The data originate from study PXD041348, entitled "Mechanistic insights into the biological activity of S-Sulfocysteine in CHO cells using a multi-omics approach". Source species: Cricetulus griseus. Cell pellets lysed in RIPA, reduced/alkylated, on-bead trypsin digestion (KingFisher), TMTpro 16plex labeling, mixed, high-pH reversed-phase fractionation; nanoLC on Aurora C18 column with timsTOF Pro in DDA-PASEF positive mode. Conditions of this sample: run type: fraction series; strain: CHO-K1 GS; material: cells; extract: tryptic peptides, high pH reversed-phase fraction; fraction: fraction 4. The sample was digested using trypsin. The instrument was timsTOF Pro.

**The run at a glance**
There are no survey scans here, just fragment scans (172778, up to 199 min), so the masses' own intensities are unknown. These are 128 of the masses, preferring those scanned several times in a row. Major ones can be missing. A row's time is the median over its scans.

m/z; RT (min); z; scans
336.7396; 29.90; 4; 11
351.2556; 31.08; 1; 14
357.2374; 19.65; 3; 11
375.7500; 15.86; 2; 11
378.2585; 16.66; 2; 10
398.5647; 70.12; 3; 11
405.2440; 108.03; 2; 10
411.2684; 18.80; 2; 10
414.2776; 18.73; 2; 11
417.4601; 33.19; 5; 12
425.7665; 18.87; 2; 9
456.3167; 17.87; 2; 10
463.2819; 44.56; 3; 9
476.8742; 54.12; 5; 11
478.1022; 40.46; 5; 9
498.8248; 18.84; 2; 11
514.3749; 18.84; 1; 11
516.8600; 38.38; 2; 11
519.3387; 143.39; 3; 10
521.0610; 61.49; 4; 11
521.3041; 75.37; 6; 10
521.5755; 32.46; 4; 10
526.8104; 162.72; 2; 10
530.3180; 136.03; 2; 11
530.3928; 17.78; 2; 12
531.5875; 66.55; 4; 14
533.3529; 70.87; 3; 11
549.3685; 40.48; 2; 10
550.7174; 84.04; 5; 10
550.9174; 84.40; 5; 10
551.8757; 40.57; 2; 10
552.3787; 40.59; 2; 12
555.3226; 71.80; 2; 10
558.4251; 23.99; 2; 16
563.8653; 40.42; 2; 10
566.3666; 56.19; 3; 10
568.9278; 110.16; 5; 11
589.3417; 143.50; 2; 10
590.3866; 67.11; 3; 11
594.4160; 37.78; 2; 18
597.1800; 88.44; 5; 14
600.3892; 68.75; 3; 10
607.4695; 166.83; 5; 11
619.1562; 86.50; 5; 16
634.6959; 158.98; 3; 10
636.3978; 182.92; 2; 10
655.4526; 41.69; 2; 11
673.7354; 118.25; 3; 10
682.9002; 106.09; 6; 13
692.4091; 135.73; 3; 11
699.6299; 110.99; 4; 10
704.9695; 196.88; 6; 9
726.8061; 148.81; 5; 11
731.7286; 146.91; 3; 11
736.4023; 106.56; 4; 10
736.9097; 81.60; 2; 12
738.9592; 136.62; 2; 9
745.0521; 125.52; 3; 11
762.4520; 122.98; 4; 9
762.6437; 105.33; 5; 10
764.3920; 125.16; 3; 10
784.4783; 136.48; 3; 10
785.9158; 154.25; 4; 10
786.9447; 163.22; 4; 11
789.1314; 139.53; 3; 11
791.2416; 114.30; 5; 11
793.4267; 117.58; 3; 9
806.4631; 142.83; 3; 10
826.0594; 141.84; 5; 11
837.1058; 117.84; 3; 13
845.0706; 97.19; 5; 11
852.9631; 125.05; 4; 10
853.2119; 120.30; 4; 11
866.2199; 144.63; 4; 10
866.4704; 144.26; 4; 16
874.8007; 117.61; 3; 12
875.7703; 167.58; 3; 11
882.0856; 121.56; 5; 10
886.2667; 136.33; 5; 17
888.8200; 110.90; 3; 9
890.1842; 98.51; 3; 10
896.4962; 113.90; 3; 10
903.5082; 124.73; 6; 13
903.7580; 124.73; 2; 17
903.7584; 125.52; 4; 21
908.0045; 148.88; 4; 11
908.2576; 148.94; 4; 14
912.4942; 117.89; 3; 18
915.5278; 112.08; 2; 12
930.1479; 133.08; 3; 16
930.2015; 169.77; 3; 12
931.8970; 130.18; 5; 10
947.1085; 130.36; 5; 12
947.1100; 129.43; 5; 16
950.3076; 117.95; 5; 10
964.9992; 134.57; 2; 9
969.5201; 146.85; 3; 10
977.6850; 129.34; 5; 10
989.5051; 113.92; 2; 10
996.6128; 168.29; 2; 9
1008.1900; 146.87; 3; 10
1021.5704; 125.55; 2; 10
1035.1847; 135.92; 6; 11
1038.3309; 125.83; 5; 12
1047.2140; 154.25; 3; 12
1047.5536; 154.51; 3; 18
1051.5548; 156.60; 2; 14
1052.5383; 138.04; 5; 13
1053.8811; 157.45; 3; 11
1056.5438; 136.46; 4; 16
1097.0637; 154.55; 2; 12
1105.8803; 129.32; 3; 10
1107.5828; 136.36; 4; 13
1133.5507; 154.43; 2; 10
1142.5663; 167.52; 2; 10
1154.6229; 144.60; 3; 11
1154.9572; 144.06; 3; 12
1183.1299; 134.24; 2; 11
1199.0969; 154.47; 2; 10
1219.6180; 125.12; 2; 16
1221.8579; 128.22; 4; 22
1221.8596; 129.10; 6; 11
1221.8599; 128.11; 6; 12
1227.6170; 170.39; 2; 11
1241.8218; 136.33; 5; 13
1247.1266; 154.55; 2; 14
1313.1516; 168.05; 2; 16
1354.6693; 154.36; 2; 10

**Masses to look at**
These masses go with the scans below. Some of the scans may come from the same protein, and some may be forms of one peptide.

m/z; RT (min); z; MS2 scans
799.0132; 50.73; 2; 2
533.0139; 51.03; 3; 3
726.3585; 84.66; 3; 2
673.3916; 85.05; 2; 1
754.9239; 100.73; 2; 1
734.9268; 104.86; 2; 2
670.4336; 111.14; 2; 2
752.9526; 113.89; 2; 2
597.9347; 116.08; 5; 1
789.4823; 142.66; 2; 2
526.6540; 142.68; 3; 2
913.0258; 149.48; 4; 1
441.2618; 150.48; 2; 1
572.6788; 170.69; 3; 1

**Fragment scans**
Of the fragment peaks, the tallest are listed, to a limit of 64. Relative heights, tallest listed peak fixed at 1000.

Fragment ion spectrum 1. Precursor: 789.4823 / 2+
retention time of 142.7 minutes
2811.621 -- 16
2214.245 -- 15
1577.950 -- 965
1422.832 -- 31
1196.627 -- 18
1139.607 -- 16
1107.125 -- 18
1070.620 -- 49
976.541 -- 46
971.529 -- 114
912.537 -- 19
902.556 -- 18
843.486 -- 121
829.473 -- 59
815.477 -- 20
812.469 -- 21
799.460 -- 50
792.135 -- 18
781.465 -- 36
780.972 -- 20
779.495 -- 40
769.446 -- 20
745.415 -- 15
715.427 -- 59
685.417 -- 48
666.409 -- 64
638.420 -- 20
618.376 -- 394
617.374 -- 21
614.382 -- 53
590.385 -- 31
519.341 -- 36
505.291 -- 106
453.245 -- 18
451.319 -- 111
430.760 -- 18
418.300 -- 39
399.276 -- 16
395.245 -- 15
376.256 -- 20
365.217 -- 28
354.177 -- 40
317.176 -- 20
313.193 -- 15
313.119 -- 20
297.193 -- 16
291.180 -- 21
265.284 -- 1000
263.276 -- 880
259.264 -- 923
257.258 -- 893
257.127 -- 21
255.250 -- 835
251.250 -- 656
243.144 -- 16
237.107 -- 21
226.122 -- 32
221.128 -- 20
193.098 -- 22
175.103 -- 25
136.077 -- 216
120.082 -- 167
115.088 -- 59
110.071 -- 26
Sequence: (tmtpro)-LTFLNSFK(tmtpro), probability 0.90
From: V-type proton ATPase subunit a (Atp6v0a1, A0A9J7KB45)
Annotated peaks:
ion	m/z
imm(F)	120.082
b1	418.300
y1	451.319
b2	519.341
a3	638.420
b3	666.409
y3	685.417
b4	779.495
precursor-NH3++	780.972
y4-H2O	781.465
y4	799.460
y5	912.537
precursor	1577.950

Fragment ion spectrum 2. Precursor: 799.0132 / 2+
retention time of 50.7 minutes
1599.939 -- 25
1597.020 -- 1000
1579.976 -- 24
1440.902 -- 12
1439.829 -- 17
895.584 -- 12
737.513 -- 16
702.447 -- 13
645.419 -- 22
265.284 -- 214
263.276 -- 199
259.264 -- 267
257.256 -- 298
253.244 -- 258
Sequence: (tmtpro)-K(tmtpro)ASGPPK(tmtpro), probability 0.90
From: Cysteine-rich protein 1 (H671_5g13726, A0A061I022)
Annotated peaks:
ion	m/z
y3	645.419
y4	702.447
b1	737.513
b3	895.584
precursor	1597.020

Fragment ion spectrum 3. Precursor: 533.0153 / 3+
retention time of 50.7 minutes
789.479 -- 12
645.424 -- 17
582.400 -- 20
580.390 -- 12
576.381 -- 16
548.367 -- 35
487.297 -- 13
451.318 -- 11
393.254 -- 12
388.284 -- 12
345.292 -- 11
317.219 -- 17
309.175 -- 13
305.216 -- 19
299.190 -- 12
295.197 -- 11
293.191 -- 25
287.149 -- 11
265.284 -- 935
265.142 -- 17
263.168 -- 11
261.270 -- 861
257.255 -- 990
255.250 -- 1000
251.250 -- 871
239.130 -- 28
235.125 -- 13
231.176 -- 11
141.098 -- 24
Sequence: (tmtpro)-K(tmtpro)ASGPPK(tmtpro), probability 0.90
From: Cysteine-rich protein 1 (H671_5g13726, A0A061I022)
Annotated peaks:
ion	m/z
cleaved tag	305.216
y1	451.318
y2	548.367
y3	645.424
y5	789.479

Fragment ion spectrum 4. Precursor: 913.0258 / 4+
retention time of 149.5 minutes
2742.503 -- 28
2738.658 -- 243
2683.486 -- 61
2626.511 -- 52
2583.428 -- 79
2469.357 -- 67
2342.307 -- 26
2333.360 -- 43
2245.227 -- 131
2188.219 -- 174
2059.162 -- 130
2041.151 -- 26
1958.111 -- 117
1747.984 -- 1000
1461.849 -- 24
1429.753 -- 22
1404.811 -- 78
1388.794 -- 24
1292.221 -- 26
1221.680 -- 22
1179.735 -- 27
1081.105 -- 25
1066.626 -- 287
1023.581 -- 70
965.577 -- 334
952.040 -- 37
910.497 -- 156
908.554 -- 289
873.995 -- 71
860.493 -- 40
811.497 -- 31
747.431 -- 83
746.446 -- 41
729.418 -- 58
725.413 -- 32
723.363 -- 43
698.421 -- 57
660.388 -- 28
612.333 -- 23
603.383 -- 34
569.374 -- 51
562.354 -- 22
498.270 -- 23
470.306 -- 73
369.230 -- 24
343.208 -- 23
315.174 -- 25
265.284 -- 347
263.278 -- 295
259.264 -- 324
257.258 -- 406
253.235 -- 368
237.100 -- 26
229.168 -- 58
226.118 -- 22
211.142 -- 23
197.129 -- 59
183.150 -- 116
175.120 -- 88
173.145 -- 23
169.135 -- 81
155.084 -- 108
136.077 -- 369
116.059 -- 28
Sequence: (tmtpro)-IGGAGSYIYEK(tmtpro)PLTEGPQITGPIEVPVVR, probability 0.90
From: Cysteine-rich protein 1 (H671_5g13726, A0A061I022)
Annotated peaks:
ion	m/z
imm(Y)	136.077
int. VP-CO	169.135
y1	175.120
int. PL-CO	183.150
int. VP	197.129
int. PL	211.142
int. PQ	226.118
y4	470.306
int. EK(tmtpro)	562.354
y5	569.374
b4	603.383
b5	660.388
y6	698.421
int. YEK(tmtpro)	725.413
b6-H2O	729.418
b6	747.431
y7	811.497
y8	908.554
b7	910.497
y9	965.577
b8	1023.581
y10	1066.626
b19++	1292.221
y13	1404.811
y14	1461.849
b11	1747.984
b13	1958.111
b14-H2O	2041.151
b14	2059.162
b15	2188.219
b16	2245.227
b17	2342.307
b19	2583.428
y21	2626.511

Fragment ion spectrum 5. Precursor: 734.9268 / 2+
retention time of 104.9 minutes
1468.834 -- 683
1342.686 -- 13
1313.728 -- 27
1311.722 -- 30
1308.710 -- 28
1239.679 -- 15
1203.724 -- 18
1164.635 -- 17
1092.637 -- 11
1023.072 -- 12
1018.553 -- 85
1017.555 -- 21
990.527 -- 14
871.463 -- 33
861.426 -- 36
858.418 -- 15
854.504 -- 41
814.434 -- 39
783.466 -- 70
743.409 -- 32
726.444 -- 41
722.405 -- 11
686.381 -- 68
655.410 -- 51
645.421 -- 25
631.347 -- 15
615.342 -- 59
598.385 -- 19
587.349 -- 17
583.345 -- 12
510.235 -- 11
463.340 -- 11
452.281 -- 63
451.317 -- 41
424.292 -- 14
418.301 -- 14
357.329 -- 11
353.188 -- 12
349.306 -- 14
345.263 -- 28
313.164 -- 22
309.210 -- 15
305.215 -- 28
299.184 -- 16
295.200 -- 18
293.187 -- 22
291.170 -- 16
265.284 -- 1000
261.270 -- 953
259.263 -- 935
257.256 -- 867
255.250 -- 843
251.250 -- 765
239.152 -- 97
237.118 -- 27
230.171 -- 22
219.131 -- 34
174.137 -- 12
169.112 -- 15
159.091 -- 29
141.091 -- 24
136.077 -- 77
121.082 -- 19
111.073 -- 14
Sequence: (tmtpro)-FYAGAGFK(tmtpro), probability 0.90
From: V-type proton ATPase subunit a (Atp6v0a1, A0A9J7KB45)
Annotated peaks:
ion	m/z
imm(Y)	136.077
cleaved tag	305.215
a1	424.292
y1	451.317
b1	452.281
a2	587.349
y2	598.385
b2	615.342
y3	655.410
b3	686.381
y4	726.444
b4	743.409
y5	783.466
b5	814.434
y6	854.504
b6	871.463
y7	1017.555
precursor	1468.834

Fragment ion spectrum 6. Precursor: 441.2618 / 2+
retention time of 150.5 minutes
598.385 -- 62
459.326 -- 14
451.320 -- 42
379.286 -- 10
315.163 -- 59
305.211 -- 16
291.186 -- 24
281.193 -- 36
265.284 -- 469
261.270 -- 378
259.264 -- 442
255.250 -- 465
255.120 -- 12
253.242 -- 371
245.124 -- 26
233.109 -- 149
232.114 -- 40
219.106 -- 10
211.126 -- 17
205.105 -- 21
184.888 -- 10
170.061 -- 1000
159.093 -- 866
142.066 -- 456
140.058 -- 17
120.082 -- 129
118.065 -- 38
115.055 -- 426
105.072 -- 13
Sequence: not identified

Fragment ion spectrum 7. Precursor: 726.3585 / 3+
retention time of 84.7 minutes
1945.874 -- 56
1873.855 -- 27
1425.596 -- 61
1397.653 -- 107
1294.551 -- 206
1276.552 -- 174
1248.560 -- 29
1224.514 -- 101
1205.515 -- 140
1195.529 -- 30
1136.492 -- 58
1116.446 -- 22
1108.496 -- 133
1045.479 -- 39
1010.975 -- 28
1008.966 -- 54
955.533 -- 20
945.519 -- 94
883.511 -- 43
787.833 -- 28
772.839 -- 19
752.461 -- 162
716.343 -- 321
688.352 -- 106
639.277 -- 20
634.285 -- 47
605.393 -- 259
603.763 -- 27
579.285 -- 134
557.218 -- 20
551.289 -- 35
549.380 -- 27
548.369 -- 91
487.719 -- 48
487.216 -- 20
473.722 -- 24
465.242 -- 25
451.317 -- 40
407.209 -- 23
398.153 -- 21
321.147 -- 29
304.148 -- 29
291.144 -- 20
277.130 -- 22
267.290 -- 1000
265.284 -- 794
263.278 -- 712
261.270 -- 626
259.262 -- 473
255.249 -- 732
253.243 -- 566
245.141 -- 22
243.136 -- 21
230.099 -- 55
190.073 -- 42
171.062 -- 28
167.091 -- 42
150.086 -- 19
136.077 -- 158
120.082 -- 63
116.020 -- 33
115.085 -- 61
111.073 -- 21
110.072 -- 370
Sequence: (tmtpro)-C(cam)NHPC(cam)YSAMFGPK(tmtpro), probability 0.99
From: Cysteine-rich protein 1 (H671_5g13726, A0A061I022)
Annotated peaks:
ion	m/z
imm(H)	110.072
imm(F)	120.082
imm(Y)	136.077
y1	451.317
b1	465.242
b5++	487.216
y2	548.369
a2	551.289
b2	579.285
y3	605.393
a3	688.352
b3	716.343
y4	752.461
a6	1108.496
b6	1136.492
b7-H2O	1205.515
b8-H2O	1276.552
b8	1294.551
b9	1425.596

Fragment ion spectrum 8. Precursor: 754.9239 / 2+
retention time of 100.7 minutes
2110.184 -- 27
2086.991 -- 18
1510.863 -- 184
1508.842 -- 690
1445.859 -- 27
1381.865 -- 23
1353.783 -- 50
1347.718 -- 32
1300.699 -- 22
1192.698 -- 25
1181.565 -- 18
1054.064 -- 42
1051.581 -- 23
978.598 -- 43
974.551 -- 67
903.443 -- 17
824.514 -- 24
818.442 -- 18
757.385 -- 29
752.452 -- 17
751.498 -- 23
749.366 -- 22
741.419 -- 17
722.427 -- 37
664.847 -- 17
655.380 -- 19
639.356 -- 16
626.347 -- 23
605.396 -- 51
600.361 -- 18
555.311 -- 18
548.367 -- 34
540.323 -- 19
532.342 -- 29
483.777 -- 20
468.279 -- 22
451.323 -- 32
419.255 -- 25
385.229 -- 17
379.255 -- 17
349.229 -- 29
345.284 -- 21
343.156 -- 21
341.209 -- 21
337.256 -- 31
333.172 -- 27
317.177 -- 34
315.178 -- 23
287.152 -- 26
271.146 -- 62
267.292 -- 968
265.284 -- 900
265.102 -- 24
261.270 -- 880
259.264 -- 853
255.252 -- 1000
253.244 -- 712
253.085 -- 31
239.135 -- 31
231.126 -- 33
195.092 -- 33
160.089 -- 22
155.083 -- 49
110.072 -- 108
Relative to scan 7, this peptide measures about 668.22 Da lighter. The peaks in common include that scan's y1, y2, y3 and y4. Moved by the same mass: that scan's b6 to 468.279 (b1 here), b9 to 757.385 (b4 here).
Sequence: (tmtpro)-YSAMFGPK(tmtpro), probability 0.85
From: Cysteine-rich protein 1 (H671_5g13726, A0A061I022)
Annotated peaks:
ion	m/z
y1	451.323
b1	468.279
y2	548.367
b2	555.311
y3	605.396
b3	626.347
y4	752.452
b4	757.385
precursor	1508.842

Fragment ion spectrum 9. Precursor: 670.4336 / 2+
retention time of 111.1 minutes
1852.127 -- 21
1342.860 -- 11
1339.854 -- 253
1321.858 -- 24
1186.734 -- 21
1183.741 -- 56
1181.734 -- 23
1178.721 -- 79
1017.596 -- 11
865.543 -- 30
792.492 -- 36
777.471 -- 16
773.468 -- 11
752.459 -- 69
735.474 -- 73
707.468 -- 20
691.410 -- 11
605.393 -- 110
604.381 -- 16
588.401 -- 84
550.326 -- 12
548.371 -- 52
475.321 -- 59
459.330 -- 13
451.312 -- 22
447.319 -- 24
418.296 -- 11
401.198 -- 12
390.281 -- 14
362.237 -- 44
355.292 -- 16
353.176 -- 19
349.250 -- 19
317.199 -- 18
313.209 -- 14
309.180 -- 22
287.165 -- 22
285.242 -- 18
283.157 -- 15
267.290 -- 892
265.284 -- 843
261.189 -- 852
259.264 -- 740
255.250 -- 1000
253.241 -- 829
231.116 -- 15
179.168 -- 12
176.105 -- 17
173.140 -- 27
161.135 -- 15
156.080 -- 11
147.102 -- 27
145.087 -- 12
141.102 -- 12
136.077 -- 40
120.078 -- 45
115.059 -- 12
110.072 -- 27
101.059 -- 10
Sequence: (tmtpro)-GILFGPK(tmtpro), probability 0.85
From: a variant or close relative of Cysteine-rich protein 1 (H671_5g13726, A0A061I022)
Annotated peaks:
ion	m/z
imm(F)	120.078
b1	362.237
a2	447.319
y1	451.312
b2	475.321
y2	548.371
b3	588.401
y3	605.393
b4	735.474
y4	752.459
b5	792.492
y5	865.543
precursor	1339.854

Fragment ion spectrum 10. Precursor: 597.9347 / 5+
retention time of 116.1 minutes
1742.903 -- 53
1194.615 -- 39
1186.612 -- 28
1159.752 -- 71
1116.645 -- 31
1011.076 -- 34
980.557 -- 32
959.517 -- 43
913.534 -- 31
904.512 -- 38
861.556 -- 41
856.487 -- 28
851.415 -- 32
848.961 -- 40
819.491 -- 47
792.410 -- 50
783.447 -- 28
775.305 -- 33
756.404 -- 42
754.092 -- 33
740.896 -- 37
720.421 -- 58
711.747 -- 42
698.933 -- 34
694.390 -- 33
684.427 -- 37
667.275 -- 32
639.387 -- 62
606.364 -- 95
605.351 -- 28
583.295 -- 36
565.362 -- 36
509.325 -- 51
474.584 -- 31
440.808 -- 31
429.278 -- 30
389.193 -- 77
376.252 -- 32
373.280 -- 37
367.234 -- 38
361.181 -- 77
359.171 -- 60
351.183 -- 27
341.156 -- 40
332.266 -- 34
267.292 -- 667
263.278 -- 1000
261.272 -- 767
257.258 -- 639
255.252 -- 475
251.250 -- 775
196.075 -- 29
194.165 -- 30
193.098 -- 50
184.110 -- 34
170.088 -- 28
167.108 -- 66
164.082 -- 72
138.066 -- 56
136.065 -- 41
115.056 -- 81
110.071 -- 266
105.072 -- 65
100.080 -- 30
Sequence: none found

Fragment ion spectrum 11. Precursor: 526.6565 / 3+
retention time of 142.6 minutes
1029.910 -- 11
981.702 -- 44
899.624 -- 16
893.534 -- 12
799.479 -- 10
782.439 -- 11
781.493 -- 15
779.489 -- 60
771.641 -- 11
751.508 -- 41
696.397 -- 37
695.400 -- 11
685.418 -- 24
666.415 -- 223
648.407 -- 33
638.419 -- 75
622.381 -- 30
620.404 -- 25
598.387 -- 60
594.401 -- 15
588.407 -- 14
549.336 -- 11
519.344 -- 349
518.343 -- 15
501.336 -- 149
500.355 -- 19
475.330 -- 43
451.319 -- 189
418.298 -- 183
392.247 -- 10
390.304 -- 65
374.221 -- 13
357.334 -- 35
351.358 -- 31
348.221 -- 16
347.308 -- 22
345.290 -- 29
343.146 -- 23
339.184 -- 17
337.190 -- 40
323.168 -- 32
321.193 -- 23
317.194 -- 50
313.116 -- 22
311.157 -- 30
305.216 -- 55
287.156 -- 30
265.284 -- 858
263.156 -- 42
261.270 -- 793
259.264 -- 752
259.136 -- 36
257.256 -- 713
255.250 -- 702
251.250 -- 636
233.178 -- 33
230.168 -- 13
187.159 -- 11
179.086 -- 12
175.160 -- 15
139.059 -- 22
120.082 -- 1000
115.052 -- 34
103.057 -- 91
Same neutral mass as scan 1, in a different charge state and at about the same time. Recurring here: that scan's b1, b2, b3, b4, y1 and y3.
Sequence: (tmtpro)-LTFLNSFK(tmtpro), probability 0.99
From: V-type proton ATPase subunit a (Atp6v0a1, A0A9J7KB45)
Annotated peaks:
ion	m/z
imm(F)	120.082
cleaved tag	305.216
a1	390.304
b1	418.298
y1	451.319
b2-H2O	501.336
b2	519.344
y2	598.387
a3	638.419
b3-H2O	648.407
b3	666.415
y3	685.418
b4	779.489
y4-NH3	782.439
b5	893.534

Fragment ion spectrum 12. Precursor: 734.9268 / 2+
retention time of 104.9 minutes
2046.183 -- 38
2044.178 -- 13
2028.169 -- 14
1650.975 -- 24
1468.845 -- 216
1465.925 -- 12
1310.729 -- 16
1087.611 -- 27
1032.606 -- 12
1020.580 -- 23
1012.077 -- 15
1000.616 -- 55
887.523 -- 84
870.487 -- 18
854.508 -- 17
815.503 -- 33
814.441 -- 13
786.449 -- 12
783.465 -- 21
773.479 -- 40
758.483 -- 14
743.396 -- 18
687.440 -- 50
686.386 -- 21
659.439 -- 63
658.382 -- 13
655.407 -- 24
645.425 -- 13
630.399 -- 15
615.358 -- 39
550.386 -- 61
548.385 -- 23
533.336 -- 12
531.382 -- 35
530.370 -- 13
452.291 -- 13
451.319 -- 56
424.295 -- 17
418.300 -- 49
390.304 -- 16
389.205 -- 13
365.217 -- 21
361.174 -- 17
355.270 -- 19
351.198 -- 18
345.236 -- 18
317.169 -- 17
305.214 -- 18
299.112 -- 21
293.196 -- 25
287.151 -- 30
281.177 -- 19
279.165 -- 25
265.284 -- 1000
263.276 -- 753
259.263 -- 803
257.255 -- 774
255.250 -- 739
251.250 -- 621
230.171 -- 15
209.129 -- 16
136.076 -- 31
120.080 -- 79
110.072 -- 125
The same precursor as scan 5 and at about the same time. Shared peaks include that scan's b1, b3, b4, b5, y1, y3, y5 and y6.
Sequence: (tmtpro)-FYAGAGFK(tmtpro), probability 0.90
From: V-type proton ATPase subunit a (Atp6v0a1, A0A9J7KB45)
Annotated peaks:
ion	m/z
imm(F)	120.080
imm(Y)	136.076
cleaved tag	305.214
a1	424.295
y1	451.319
b1	452.291
b2	615.358
y3	655.407
a3	658.382
b3	686.386
b4	743.396
y5	783.465
a5	786.449
b5	814.441
y6	854.508
precursor	1468.845
Probably co-isolated: (tmtpro)-ILQNNLLGSQGAHVK(tmtpro), charge 3, m/z 734.10; its peaks: b2 531.382, y2 550.386, b3 659.439, y4 758.483, b4 773.479, y5 815.503, b5 887.523, b6 1000.616, y8 1087.611

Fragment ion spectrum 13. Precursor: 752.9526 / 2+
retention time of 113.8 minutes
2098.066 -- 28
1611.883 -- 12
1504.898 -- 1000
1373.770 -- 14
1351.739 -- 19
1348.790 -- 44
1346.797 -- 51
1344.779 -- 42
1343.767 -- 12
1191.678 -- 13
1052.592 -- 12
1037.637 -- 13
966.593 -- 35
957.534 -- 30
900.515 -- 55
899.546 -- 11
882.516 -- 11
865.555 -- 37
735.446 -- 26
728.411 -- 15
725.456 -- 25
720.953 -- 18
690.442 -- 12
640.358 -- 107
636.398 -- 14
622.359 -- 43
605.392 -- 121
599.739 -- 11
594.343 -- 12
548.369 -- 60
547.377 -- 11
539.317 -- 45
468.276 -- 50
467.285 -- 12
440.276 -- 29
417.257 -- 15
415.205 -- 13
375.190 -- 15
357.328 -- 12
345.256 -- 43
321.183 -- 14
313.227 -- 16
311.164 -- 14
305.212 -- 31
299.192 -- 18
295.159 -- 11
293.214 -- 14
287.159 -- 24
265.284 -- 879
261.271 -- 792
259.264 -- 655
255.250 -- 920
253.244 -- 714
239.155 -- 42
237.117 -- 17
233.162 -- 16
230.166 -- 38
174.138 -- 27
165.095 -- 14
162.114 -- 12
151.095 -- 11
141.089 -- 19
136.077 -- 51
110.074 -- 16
Sequence: (tmtpro)-YATLFGPK(tmtpro), probability 0.60
From: Cysteine-rich protein 1 (H671_5g13726, A0A061I022), if the peptide is right
Annotated peaks:
ion	m/z
imm(Y)	136.077
cleaved tag	305.212
a1	440.276
b1	468.276
b2	539.317
y2	548.369
y3	605.392
b3-H2O	622.359
b3	640.358
b4-H2O	735.446
y5	865.555
b5-H2O	882.516
b5	900.515
b6	957.534
y6	966.593
y7	1037.637
precursor	1504.898

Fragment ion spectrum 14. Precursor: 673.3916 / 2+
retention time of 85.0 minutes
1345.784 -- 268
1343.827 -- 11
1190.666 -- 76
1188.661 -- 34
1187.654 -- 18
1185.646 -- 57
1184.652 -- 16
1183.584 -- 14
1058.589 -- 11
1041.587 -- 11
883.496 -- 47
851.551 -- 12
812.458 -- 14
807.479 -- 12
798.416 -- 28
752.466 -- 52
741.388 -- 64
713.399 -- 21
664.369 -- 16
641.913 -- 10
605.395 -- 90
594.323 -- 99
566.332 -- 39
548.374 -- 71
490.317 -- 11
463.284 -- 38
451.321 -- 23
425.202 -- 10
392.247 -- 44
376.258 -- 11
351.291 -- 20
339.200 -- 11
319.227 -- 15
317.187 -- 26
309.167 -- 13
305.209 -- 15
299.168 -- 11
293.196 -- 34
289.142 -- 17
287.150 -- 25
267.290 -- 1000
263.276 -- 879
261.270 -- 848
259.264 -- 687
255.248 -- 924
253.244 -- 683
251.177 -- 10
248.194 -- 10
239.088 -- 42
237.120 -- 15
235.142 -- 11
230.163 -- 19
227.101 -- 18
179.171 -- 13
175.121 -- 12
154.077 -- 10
Relative to scan 8, the neutral mass is about 163.06 Da lighter. Shared peaks include that scan's y1, y2, y3 and y4. Moved by the same mass: scan 8's b2 to 392.247 (b1 here), b3 to 463.284 (b2 here), b4 to 594.323 (b3 here).
Sequence: (tmtpro)-SAMFGPK(tmtpro), probability 0.85
From: Cysteine-rich protein 1 (H671_5g13726, A0A061I022)
Annotated peaks:
ion	m/z
b1	392.247
y1	451.321
b2	463.284
y2	548.374
a3	566.332
b3	594.323
y3	605.395
a4	713.399
b4	741.388
y4	752.466
b5	798.416
y5	883.496
precursor	1345.784

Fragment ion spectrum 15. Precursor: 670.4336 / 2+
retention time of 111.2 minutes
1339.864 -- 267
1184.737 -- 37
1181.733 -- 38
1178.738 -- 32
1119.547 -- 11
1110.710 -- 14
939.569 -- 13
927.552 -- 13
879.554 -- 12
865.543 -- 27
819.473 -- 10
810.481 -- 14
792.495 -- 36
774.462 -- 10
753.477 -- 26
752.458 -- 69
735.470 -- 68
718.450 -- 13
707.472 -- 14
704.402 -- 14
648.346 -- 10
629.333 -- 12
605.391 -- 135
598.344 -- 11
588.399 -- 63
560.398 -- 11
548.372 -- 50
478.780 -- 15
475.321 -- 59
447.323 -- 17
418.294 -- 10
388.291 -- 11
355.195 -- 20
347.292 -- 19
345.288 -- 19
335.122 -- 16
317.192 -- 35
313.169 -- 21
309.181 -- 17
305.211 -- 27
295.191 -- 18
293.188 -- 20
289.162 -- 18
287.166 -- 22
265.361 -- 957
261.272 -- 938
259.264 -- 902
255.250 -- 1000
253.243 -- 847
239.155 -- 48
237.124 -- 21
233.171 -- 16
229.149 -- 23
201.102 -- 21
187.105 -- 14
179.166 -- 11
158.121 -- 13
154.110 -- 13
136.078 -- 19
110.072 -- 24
Sequence: (tmtpro)-GILFGPK(tmtpro), probability 0.40
From: a variant or close relative of Cysteine-rich protein 1 (H671_5g13726, A0A061I022), if the peptide is right
Annotated peaks:
ion	m/z
cleaved tag	305.211
a2	447.323
b2	475.321
y2	548.372
a3	560.398
b3	588.399
y3	605.391
a4	707.472
b4	735.470
y4	752.458
b5	792.495
y5	865.543

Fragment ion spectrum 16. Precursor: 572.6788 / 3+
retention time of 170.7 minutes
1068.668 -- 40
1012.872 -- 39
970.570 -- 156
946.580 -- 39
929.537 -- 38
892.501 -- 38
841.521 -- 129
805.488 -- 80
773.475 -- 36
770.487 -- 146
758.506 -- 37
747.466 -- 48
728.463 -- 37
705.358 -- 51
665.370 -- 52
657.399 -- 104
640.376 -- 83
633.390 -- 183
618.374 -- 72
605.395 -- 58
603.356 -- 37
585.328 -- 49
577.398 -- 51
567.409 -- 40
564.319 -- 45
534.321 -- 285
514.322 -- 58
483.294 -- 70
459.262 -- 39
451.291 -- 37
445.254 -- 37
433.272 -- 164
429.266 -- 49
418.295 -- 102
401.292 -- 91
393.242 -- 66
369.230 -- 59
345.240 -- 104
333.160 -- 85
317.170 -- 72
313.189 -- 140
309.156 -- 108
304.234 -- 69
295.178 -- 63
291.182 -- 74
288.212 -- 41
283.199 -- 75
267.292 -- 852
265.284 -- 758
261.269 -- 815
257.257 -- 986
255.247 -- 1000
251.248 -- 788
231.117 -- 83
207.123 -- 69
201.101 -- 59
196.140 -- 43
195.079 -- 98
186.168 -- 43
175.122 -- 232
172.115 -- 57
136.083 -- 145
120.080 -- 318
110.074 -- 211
Sequence: (tmtpro)-QTVLEALQQLIR, probability 0.99
From: Ubiquitin carboxyl-terminal hydrolase (Bap1, A0A3L7GV10)
Annotated peaks:
ion	m/z
y1	175.122
y3	401.292
b1	433.272
b2	534.321
a3	605.395
b3	633.390
y5-NH3	640.376
y5	657.399
b4-H2O	728.463
y6	770.487
y7	841.521
b6-NH3	929.537
y8	970.570

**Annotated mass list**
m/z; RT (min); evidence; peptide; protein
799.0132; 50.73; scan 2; (tmtpro)-K(tmtpro)ASGPPK(tmtpro); Cysteine-rich protein 1 (A0A061I022)
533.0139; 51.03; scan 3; (tmtpro)-K(tmtpro)ASGPPK(tmtpro); Cysteine-rich protein 1 (A0A061I022)
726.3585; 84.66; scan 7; (tmtpro)-C(cam)NHPC(cam)YSAMFGPK(tmtpro); Cysteine-rich protein 1 (A0A061I022)
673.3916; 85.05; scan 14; (tmtpro)-SAMFGPK(tmtpro); Cysteine-rich protein 1 (A0A061I022)
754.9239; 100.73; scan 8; (tmtpro)-YSAMFGPK(tmtpro); Cysteine-rich protein 1 (A0A061I022)
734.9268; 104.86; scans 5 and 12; (tmtpro)-FYAGAGFK(tmtpro); Atp6v0a1
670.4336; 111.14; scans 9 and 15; (tmtpro)-GILFGPK(tmtpro); a variant or close relative of Cysteine-rich protein 1 (A0A061I022)
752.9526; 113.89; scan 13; (tmtpro)-YATLFGPK(tmtpro) (uncertain); Cysteine-rich protein 1 (A0A061I022), if the peptide is right
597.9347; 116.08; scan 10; unassigned; -
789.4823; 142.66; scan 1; (tmtpro)-LTFLNSFK(tmtpro); Atp6v0a1
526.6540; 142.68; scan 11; (tmtpro)-LTFLNSFK(tmtpro); Atp6v0a1
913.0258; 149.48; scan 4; (tmtpro)-IGGAGSYIYEK(tmtpro)PLTEGPQITGPIEVPVVR; Cysteine-rich protein 1 (A0A061I022)
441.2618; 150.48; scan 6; unassigned; -
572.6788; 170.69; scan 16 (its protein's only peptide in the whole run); (tmtpro)-QTVLEALQQLIR; Bap1 (rests on one peptide)

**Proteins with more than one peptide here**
- Scans 1, 5, 11 and 12: 2 peptides of V-type proton ATPase subunit a (Atp6v0a1, A0A9J7KB45). These scans cover residues 537-544 and 816-823 of its 839 residues.
- Scans 2, 3, 4, 7, 8, 9 and 14: 6 peptides of Cysteine-rich protein 1 (H671_5g13726, A0A061I022) or of its close relatives. Scans 13 and 15 may belong here too.